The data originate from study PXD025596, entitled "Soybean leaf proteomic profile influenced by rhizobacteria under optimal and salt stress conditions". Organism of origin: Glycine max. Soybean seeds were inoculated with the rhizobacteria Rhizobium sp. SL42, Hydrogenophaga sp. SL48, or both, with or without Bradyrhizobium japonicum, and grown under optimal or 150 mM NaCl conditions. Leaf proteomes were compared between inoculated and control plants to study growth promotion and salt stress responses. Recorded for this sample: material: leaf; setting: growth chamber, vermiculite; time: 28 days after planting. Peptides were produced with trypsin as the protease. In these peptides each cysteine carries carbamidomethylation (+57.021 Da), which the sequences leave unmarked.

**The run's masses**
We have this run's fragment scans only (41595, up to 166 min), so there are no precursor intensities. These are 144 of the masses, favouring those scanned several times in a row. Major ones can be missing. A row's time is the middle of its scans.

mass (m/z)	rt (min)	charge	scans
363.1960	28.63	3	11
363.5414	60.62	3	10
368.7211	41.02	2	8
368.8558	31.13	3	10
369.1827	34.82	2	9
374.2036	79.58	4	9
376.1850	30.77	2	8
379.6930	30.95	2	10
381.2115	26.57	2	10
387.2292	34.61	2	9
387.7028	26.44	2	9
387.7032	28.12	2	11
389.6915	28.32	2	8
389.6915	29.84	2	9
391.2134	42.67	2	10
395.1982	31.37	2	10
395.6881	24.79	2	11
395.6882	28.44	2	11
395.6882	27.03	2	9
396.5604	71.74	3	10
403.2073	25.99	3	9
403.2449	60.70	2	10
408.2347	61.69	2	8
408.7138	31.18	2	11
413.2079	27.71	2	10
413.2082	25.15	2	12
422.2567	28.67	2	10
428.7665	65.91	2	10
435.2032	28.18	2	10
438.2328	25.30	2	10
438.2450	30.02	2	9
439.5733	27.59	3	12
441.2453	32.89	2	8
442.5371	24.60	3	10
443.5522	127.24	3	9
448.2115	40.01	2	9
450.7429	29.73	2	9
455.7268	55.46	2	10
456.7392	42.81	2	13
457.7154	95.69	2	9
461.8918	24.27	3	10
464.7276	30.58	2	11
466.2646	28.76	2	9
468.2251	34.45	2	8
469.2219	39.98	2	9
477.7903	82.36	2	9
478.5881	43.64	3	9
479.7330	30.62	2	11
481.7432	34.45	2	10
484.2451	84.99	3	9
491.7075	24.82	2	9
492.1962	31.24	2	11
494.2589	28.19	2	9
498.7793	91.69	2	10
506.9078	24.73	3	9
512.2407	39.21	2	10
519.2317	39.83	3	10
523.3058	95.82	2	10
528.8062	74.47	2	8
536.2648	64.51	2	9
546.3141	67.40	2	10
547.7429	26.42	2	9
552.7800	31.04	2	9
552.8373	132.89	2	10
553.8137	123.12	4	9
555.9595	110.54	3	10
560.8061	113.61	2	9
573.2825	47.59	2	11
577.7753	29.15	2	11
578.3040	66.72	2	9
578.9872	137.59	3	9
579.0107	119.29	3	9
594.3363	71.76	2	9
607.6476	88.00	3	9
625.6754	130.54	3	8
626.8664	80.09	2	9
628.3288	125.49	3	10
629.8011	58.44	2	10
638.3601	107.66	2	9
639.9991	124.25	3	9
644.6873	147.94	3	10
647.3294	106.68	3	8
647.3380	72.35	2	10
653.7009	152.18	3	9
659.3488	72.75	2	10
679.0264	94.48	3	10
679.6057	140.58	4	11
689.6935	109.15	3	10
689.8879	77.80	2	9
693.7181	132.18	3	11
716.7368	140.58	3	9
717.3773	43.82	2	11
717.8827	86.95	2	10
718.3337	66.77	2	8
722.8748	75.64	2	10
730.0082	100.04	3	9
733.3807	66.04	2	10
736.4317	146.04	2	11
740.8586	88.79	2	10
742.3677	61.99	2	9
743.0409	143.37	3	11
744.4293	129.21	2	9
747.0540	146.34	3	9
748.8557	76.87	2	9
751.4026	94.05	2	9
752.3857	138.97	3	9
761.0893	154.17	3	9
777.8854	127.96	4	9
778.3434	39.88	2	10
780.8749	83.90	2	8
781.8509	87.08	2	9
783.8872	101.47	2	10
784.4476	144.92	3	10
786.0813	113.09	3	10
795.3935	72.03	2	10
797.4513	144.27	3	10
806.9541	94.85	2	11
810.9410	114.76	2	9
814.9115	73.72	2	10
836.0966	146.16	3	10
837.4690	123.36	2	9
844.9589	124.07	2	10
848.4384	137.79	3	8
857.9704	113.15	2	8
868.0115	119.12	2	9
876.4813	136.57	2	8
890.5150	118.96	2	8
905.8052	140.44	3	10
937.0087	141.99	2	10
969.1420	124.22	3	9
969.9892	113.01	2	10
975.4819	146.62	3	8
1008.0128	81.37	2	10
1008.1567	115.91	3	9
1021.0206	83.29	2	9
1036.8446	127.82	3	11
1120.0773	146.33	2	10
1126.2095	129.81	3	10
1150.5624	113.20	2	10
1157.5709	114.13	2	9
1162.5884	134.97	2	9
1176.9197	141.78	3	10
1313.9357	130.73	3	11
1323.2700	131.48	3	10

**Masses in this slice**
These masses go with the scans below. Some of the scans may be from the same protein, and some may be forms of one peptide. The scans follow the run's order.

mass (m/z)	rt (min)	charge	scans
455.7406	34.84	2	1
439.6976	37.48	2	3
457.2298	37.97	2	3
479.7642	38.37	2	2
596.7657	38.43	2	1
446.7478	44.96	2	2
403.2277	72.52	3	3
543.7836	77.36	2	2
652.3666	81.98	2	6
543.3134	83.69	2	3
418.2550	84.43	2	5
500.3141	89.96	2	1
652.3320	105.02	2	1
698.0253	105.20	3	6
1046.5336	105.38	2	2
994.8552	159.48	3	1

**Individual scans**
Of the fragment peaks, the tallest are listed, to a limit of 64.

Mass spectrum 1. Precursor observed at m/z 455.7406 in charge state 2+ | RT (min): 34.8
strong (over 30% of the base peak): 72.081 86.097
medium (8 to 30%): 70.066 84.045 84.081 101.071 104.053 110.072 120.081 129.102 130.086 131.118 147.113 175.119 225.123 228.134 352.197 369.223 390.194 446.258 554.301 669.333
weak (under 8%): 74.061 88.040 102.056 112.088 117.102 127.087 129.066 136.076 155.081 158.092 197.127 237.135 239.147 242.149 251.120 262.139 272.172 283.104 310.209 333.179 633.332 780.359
Assignments:
y1 175.12
y2 272.17
y3 369.22
y5 554.30
y6 669.33
b2 242.15
y1-NH3 158.09
y3-NH3 352.20
y7-NH3 780.36
y7-H2O(2+) 390.19
b2-NH3 225.12
P immonium 70.07
Q-NH3 immonium 84.05
L/I immonium 86.10
D immonium 88.04
Q immonium 101.07
R-NH3 immonium 112.09
Candidates, best first:
1) LQDGQPPR, probability 0.98
From: anthranilate synthase (LOC100790900, K7MPL4)

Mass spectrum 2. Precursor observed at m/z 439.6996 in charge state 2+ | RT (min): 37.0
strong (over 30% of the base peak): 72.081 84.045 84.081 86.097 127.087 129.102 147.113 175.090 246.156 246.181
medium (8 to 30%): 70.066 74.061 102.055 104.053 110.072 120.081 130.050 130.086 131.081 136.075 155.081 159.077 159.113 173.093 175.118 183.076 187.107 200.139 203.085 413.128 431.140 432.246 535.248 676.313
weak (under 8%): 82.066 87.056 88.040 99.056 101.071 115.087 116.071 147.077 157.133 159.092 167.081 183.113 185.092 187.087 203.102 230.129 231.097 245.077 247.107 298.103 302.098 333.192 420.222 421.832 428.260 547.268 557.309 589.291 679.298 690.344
Assignments:
y1 147.11
y2 246.18
y4 432.25
y5 547.27
y6 676.31
b2 203.09
y1-H2O 129.10
y1-NH3 130.09
a2 175.09
DAD internal 302.10
EDAD internal 431.14
V immonium 72.08
E-H2O immonium 84.05
K-NH3 immonium 84.08
D immonium 88.04
E immonium 102.06
M immonium 104.05
Candidates, best first:
1) AMEDADVK, probability 0.99
From: a variant or close relative of Large ribosomal subunit protein eL14 domain-containing protein (GLYMA_02G004100, K7K5S3)

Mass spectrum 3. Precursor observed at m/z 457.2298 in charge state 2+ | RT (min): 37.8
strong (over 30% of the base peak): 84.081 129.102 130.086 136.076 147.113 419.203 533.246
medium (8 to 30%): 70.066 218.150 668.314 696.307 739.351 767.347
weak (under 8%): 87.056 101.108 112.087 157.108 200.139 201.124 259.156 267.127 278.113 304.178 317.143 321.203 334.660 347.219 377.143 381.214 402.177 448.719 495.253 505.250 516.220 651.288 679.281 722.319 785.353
Assignments:
y1 147.11
y2 218.15
y3 381.21
y4 495.25
b2 304.18
b3 419.20
b4 533.25
b4(2+) 267.13
b5 696.31
b6 767.35
y1-H2O 129.10
y1-NH3 130.09
y2-H2O 200.14
y2-NH3 201.12
b3-NH3 402.18
b4-NH3 516.22
b5-NH3 679.28
a4 505.25
a5 668.31
a6 739.35
parent-NH3(2+) 448.72
NY internal 278.11
FDN internal 377.14
K-NH3 immonium 84.08
N immonium 87.06
K immonium 101.11
R-NH3 immonium 112.09
Y immonium 136.08
Candidates, best first:
1) RFDNYAK, probability 0.99
From: Photosystem I reaction center subunit III (LOC100807732, A0A0R4J389)

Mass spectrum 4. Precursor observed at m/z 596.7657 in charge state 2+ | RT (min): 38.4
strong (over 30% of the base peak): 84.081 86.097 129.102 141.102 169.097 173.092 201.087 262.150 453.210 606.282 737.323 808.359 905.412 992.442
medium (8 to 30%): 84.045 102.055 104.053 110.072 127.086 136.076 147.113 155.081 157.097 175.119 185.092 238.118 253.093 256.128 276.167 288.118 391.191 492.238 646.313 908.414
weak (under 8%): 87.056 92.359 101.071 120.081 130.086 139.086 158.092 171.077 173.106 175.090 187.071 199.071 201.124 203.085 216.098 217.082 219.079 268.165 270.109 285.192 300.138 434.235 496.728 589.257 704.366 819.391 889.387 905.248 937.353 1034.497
Assignments:
y1 175.12
y2 262.15
y3 391.19
y4 492.24
y5 606.28
y6 737.32
y7 808.36
y8 905.41
y8(2+) 453.21
y9 992.44
y9(2+) 496.73
b2 201.09
b3 288.12
y1-NH3 158.09
y5-NH3 589.26
b3-H2O 270.11
a2 173.09
PA-CO internal 141.10
SP-CO internal 157.10
PA internal 169.10
AM-CO internal 175.09
SP internal 185.09
ES-H2O internal 199.07
AM internal 203.09
NT internal 216.10
ES internal 217.08
SPA-H2O internal 238.12
SPA internal 256.13
PAM internal 300.14
E-H2O immonium 84.05
N immonium 87.06
E immonium 102.06
M immonium 104.05
Candidates, best first:
1) AESPAMNTESR, probability 0.99
From: a variant or close relative of Phosphatidylinositol-specific phospholipase C X domain-containing protein (LOC100798507, A0A0R0HMK4)

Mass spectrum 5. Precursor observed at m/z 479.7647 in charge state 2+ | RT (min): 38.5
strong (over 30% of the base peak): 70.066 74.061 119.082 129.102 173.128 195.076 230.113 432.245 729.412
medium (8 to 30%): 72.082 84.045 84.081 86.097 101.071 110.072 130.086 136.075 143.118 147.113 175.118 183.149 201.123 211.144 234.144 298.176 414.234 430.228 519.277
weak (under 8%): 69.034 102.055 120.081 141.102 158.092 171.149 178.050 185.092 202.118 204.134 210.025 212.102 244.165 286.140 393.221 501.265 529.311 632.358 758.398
Assignments:
y1 147.11
y2 234.14
y4 432.25
y5 519.28
y6 632.36
y7 729.41
b2 230.11
y1-H2O 129.10
y1-NH3 130.09
y4-H2O 414.23
y5-H2O 501.27
b2-H2O 212.10
a1 74.06
a2 202.12
LS-CO internal 173.13
PL-CO internal 183.15
SP internal 185.09
LS internal 201.12
PL internal 211.14
SPT internal 286.14
PLS internal 298.18
P immonium 70.07
Q-NH3 immonium 84.05
K-NH3 immonium 84.08
L/I immonium 86.10
Q immonium 101.07
Candidates, best first:
1) TQPLSPTSK, probability 0.99
From: Phosphatidylinositol-specific phospholipase C X domain-containing protein (LOC100798507, A0A0R0HMK4)

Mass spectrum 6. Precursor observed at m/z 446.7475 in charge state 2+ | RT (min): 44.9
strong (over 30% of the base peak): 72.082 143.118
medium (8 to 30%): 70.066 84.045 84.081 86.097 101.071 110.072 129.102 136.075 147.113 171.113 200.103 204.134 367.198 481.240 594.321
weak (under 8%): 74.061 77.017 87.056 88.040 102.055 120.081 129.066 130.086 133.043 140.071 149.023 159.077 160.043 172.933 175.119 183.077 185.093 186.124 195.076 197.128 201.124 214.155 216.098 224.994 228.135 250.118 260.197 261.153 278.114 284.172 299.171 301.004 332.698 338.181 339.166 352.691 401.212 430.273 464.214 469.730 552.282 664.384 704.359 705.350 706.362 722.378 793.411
Assignments:
y1 147.11
y2 204.13
y3 367.20
y4 481.24
y5 594.32
y6 722.38
y7 793.41
b2 171.11
b3 299.17
y1-H2O 129.10
y1-NH3 130.09
y2-H2O 186.12
y4-NH3 464.21
y6-NH3 705.35
a2 143.12
AQ internal 200.10
IN internal 228.14
NY-CO internal 250.12
NY internal 278.11
V immonium 72.08
Q-NH3 immonium 84.05
K-NH3 immonium 84.08
L/I immonium 86.10
N immonium 87.06
Q immonium 101.07
Y immonium 136.08
Candidates, best first:
1) VAQINYGK, probability 0.99
From: Large ribosomal subunit protein eL14 domain-containing protein (GLYMA_02G004100, K7K5S3)

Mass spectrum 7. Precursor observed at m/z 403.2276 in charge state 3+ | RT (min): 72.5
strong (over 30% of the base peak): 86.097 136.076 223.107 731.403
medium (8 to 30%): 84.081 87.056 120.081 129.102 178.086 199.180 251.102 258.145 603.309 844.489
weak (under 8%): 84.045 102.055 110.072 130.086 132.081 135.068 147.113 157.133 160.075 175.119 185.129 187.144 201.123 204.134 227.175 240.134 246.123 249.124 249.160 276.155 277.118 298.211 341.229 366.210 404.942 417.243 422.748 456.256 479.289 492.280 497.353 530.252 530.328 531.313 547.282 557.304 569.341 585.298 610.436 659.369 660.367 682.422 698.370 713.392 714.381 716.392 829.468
Assignments:
y1 147.11
y2 276.16
y4 547.28
y5 660.37
y6 731.40
y6(2+) 366.21
y7 844.49
y7(2+) 422.75
y8(2+) 479.29
b2 251.10
y1-H2O 129.10
y1-NH3 130.09
y2-H2O 258.15
y4-NH3 530.25
y6-H2O 713.39
y6-NH3 714.38
a2 223.11
IA-CO internal 157.13
IA internal 185.13
LI-CO internal 199.18
LI internal 227.18
LIA internal 298.21
AIR internal 341.23
AIRD internal 456.26
E-H2O immonium 84.05
K-NH3 immonium 84.08
L/I immonium 86.10
E immonium 102.06
Y immonium 136.08
Candidates, best first:
1) SYLIAIRDEK, probability 0.99
From: Photosystem I reaction center subunit III (LOC100807732, A0A0R4J389)

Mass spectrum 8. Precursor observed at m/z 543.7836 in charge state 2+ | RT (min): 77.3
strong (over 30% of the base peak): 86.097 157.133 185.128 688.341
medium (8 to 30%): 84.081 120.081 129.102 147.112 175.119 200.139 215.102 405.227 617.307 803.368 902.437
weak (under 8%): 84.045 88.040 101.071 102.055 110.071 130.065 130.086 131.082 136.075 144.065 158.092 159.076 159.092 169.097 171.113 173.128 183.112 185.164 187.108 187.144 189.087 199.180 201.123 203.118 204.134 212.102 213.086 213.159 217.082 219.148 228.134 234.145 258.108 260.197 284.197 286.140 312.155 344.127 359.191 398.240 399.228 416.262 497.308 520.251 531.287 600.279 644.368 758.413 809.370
Assignments:
y1 175.12
y3 405.23
y4 520.25
y5 617.31
y6 688.34
y7 803.37
y8 902.44
b2 185.13
b3 284.20
y1-NH3 158.09
y5-NH3 600.28
a2 157.13
AP internal 169.10
LV-CO internal 185.16
VD-CO internal 187.11
PD internal 213.09
LV internal 213.16
VD internal 215.10
VDA internal 286.14
PDM internal 344.13
L/I immonium 86.10
D immonium 88.04
Candidates, best first:
1) ALVDAPDMVR, probability 0.99
From: Large ribosomal subunit protein eL14 domain-containing protein (GLYMA_02G004100, K7K5S3)

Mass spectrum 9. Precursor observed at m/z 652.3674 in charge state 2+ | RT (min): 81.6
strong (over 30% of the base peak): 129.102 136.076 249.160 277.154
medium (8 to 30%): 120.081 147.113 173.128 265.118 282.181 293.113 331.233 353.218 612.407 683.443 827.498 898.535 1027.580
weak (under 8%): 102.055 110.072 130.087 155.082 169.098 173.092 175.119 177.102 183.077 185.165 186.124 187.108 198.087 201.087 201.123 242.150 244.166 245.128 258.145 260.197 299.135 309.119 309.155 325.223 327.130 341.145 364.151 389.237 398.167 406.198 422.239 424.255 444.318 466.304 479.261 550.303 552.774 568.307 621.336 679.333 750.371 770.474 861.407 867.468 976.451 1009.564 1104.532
Assignments:
y1 147.11
y2 260.20
y3 331.23
y4 444.32
y6 612.41
y7 683.44
y8 770.47
y9 827.50
y10 898.54
y11 1027.58
b2 277.15
b3 406.20
y1-H2O 129.10
y1-NH3 130.09
y11-H2O 1009.56
a2 249.16
AP internal 169.10
EA-CO internal 173.09
EA-H2O internal 183.08
EA internal 201.09
YE-CO internal 265.12
PAL internal 282.18
YE internal 293.11
APAL internal 353.22
YEA internal 364.15
PALAI internal 466.30
E immonium 102.06
Y immonium 136.08
Candidates, best first:
1) LYEAGSAPALAIK, probability 0.99
From: Photosystem I reaction center subunit III (LOC100807732, A0A0R4J389)

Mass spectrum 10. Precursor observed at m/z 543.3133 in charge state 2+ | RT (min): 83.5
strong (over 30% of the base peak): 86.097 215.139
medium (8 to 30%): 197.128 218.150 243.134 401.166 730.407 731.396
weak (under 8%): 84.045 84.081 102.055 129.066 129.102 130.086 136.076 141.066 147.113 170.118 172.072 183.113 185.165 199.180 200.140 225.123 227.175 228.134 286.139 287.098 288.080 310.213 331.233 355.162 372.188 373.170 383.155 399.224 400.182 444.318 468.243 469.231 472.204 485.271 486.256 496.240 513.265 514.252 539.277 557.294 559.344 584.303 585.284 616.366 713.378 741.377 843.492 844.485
Assignments:
y1 147.11
y2 218.15
y3 331.23
y4 444.32
y5 559.34
y6 616.37
y7 730.41
y8 843.49
b2 243.13
y1-H2O 129.10
y1-NH3 130.09
y2-H2O 200.14
y7-NH3 713.38
b2-H2O 225.12
a1 102.06
a2 215.14
NG internal 172.07
LI-CO internal 199.18
LI internal 227.18
IN internal 228.13
GDL internal 286.14
NGD internal 287.10
GDLI internal 399.22
INGD internal 400.18
E-H2O immonium 84.05
K-NH3 immonium 84.08
L/I immonium 86.10
Candidates, best first:
1) ELINGDLIAK, probability 0.99
From: Photosystem I reaction center subunit III (LOC100807732, A0A0R4J389)

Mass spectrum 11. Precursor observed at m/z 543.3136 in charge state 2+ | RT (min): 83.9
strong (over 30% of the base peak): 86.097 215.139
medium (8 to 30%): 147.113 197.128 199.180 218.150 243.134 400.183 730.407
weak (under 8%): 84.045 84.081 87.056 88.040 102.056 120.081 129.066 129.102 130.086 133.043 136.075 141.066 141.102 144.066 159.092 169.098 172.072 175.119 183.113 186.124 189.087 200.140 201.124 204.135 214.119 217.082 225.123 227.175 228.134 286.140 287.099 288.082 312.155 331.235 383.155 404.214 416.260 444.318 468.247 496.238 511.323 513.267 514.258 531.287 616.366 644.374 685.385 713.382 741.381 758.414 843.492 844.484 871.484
The same precursor as scan 10 and at about the same time. The peaks in common include scan 10's b2, y1, y2, y3, y4, y6, y7 and y8.
Assignments:
y1 147.11
y2 218.15
y3 331.24
y4 444.32
y6 616.37
y7 730.41
y8 843.49
b2 243.13
y1-H2O 129.10
y1-NH3 130.09
y2-H2O 200.14
y2-NH3 201.12
y7-NH3 713.38
b2-H2O 225.12
a1 102.06
a2 215.14
NG internal 172.07
LI-CO internal 199.18
LI internal 227.18
IN internal 228.13
GDL internal 286.14
NGD internal 287.10
INGD internal 400.18
E-H2O immonium 84.05
K-NH3 immonium 84.08
L/I immonium 86.10
N immonium 87.06
D immonium 88.04
Candidates, best first:
1) ELINGDLIAK, probability 0.99
From: Photosystem I reaction center subunit III (LOC100807732, A0A0R4J389)

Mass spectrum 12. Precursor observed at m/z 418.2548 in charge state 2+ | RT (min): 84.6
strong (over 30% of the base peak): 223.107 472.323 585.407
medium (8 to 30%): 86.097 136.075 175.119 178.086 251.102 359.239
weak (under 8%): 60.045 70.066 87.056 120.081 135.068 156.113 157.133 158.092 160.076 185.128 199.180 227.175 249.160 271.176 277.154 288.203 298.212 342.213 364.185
Compared with scan 7, this peptide measures about 372.17 Da lighter. The peaks in common include scan 7's b2. Shifted by that mass: that scan's y4 to 175.12 (y1 here), y5 to 288.20 (y2 here), y6 to 359.24 (y3 here), y7 to 472.32 (y4 here).
Assignments:
y1 175.12
y2 288.20
y3 359.24
y4 472.32
y5 585.41
b2 251.10
b3 364.19
y1-NH3 158.09
y2-NH3 271.18
y3-NH3 342.21
a1 60.05
a2 223.11
IA-CO internal 157.13
IA internal 185.13
LI-CO internal 199.18
LI internal 227.18
YL-CO internal 249.16
YL internal 277.15
LIA internal 298.21
L/I immonium 86.10
Y immonium 136.08
Candidates, best first:
1) SYLIAIR, probability 0.99
From: Photosystem I reaction center subunit III (LOC100807732, A0A0R4J389)

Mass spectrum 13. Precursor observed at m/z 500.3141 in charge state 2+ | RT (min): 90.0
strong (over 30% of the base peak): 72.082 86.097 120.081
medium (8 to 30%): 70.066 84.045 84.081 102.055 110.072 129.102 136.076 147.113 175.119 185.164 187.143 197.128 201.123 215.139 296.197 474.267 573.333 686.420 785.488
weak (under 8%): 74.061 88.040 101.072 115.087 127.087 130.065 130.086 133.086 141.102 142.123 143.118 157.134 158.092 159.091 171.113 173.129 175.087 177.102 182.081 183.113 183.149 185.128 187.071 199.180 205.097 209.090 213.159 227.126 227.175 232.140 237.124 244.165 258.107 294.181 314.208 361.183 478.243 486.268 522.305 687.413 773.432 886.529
Assignments:
y1 175.12
y3 361.18
y4 474.27
y5 573.33
y6 686.42
y7 785.49
y8 886.53
b2 215.14
b3 314.21
y1-NH3 158.09
b2-H2O 197.13
b3-H2O 296.20
a2 187.14
LA-CO internal 157.13
TV-CO internal 173.13
TV-H2O internal 183.11
LA internal 185.13
VI-CO internal 185.16
AD internal 187.07
TV internal 201.12
VI internal 213.16
V immonium 72.08
T immonium 74.06
L/I immonium 86.10
D immonium 88.04
Candidates, best first:
1) LTVIVLADR, probability 0.99
From: Phytocyanin domain-containing protein (LOC100792916, I1KEH1)

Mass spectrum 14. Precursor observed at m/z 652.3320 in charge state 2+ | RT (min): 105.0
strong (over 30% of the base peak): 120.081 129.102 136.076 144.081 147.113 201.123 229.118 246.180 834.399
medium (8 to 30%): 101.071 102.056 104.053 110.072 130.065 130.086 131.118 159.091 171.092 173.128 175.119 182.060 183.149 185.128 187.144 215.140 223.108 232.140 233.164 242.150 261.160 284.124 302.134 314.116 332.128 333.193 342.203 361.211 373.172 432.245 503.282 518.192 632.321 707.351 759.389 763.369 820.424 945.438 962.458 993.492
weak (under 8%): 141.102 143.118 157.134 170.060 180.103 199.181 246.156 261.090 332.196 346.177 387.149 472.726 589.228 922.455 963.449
Assignments:
y1 147.11
y2 246.18
y3 361.21
y4 432.25
y5 503.28
y6 632.32
y7 763.37
y8 834.40
y9 962.46
b2 229.12
b3 342.20
y1-H2O 129.10
y1-NH3 130.09
y9-NH3 945.44
y9-H2O(2+) 472.73
a2 201.12
AME-H2O internal 314.12
AME internal 332.13
EAAD internal 387.15
Q immonium 101.07
E immonium 102.06
M immonium 104.05
Candidates, best first:
1) DLIQAMEAADVK, probability 0.99
From: Large ribosomal subunit protein eL14 domain-containing protein (GLYMA_02G004100, K7K5S3)

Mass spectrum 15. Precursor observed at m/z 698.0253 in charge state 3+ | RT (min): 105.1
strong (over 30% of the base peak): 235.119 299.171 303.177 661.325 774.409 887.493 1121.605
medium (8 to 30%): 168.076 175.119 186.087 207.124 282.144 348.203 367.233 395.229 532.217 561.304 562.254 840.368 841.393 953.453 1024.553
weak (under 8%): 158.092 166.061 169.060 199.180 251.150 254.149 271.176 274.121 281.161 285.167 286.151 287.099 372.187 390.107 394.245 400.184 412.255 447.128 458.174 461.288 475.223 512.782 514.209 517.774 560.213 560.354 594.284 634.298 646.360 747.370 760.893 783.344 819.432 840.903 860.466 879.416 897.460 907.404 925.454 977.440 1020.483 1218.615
Assignments:
y1 175.12
y2 303.18
y4 475.22
y5 562.25
y6 661.33
y7 774.41
y8 887.49
y9 1024.55
y9(2+) 512.78
y10 1121.61
y10(2+) 561.30
y12(2+) 646.36
y15(2+) 760.89
y16(2+) 840.90
b2 186.09
b3 299.17
b4 412.26
y2-H2O 285.17
y2-NH3 286.15
b2-H2O 168.08
b2-NH3 169.06
b3-H2O 281.16
b3-NH3 282.14
b4-H2O 394.25
b4-NH3 395.23
b8-H2O 783.34
b9-H2O 840.37
b10-H2O 953.45
b12-H2O(2+) 594.28
a2 158.09
a3 271.18
PH-CO internal 207.12
PH internal 235.12
HL internal 251.15
LC internal 274.12
GGDG internal 287.10
LPH internal 348.20
CGGD internal 390.11
LPHL internal 461.29
PHLIV internal 560.35
Candidates, best first:
1) QGLLCGGDGLPHLIVSGDQR, probability 0.99
From: Photosystem I reaction center subunit III (LOC100807732, A0A0R4J389)

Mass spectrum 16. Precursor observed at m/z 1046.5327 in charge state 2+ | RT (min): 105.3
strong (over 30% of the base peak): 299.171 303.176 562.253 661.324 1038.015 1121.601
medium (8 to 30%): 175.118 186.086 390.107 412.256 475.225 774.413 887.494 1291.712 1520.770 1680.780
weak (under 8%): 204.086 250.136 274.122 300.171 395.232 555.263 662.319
Same neutral mass as scan 15, at another charge and at about the same time. The peaks in common include scan 15's y1, y2, y4, y5, y6, y7, y8 and y10.
Assignments:
y1 175.12
y2 303.18
y4 475.23
y5 562.25
y6 661.32
y7 774.41
y8 887.49
y10 1121.60
y12 1291.71
y15 1520.77
y16 1680.78
b2 186.09
b3 299.17
b4 412.26
b4-NH3 395.23
b5-NH3 555.26
parent-NH3(2+) 1038.02
LC internal 274.12
CGGD internal 390.11
Candidates, best first:
1) QGLLCGGDGLPHLIVSGDQR, probability 0.99
From: Photosystem I reaction center subunit III (LOC100807732, A0A0R4J389)

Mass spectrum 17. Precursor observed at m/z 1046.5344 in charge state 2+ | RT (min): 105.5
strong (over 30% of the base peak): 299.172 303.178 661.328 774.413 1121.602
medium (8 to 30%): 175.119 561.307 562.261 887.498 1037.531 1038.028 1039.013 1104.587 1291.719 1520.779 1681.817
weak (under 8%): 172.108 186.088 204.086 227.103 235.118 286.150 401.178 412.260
Same neutral mass as scan 15, at another charge and at about the same time. Recurring here: scan 15's y1, y2, y5, y6, y7, y8, y10 and y10(2+).
Assignments:
y1 175.12
y2 303.18
y5 562.26
y6 661.33
y7 774.41
y8 887.50
y10 1121.60
y10(2+) 561.31
y12 1291.72
y15 1520.78
b2 186.09
b3 299.17
b4 412.26
y2-NH3 286.15
y3-NH3 401.18
y10-NH3 1104.59
parent-H2O(2+) 1037.53
parent-NH3(2+) 1038.03
PH internal 235.12
Candidates, best first:
1) QGLLCGGDGLPHLIVSGDQR, probability 0.99
From: Photosystem I reaction center subunit III (LOC100807732, A0A0R4J389)

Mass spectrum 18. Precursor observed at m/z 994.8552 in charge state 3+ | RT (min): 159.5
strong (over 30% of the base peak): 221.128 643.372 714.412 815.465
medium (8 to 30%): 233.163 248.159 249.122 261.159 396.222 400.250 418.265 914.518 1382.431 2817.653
Assignments:
y2 248.16
y4 418.27
y6 643.37
y7 714.41
y8 815.47
y9 914.52
b2 249.12
y4-H2O 400.25
a2 221.13
FL-CO internal 233.16
FL internal 261.16
PQGL internal 396.22
Candidates, best first:
1) TFLDGNPSEIITIFIEDYVTAPQGLTK, probability 0.90
From: Phosphatidylinositol-specific phospholipase C X domain-containing protein (LOC100798507, A0A0R0HMK4)

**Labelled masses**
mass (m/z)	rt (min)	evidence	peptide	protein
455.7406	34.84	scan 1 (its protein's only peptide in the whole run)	LQDGQPPR	anthranilate synthase (K7MPL4) (rests on one peptide)
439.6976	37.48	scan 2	AMEDADVK	a variant or close relative of Large ribosomal subunit protein eL14 domain-containing protein (K7K5S3)
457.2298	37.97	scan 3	RFDNYAK	Photosystem I reaction center subunit III (A0A0R4J389)
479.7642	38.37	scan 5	TQPLSPTSK	Phosphatidylinositol-specific phospholipase C X domain-containing protein (A0A0R0HMK4)
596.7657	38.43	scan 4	AESPAMNTESR	a variant or close relative of Phosphatidylinositol-specific phospholipase C X domain-containing protein (A0A0R0HMK4)
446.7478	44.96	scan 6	VAQINYGK	Large ribosomal subunit protein eL14 domain-containing protein (K7K5S3)
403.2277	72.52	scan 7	SYLIAIRDEK	Photosystem I reaction center subunit III (A0A0R4J389)
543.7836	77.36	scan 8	ALVDAPDMVR	Large ribosomal subunit protein eL14 domain-containing protein (K7K5S3)
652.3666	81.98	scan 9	LYEAGSAPALAIK	Photosystem I reaction center subunit III (A0A0R4J389)
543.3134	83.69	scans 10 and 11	ELINGDLIAK	Photosystem I reaction center subunit III (A0A0R4J389)
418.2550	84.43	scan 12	SYLIAIR	Photosystem I reaction center subunit III (A0A0R4J389)
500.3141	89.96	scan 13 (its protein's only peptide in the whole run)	LTVIVLADR	Phytocyanin domain-containing protein (I1KEH1) (rests on one peptide)
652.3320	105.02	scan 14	DLIQAMEAADVK	Large ribosomal subunit protein eL14 domain-containing protein (K7K5S3)
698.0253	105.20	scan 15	QGLLCGGDGLPHLIVSGDQR	Photosystem I reaction center subunit III (A0A0R4J389)
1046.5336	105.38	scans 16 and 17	QGLLCGGDGLPHLIVSGDQR	Photosystem I reaction center subunit III (A0A0R4J389)
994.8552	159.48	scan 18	TFLDGNPSEIITIFIEDYVTAPQGLTK	Phosphatidylinositol-specific phospholipase C X domain-containing protein (A0A0R0HMK4)

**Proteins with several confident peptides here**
- Scans 2, 6, 8 and 14: 4 peptides of Large ribosomal subunit protein eL14 domain-containing protein (GLYMA_02G004100, K7K5S3) or of its close relatives.
- Scans 3, 7, 9, 10, 11, 12, 15, 16 and 17: 6 peptides of Photosystem I reaction center subunit III (LOC100807732, A0A0R4J389). These scans cover residues 101-113, 122-148, 173-182 and 213-222 of its 224 residues.
- Scans 4, 5 and 18: 3 peptides of Phosphatidylinositol-specific phospholipase C X domain-containing protein (LOC100798507, A0A0R0HMK4) or of its close relatives.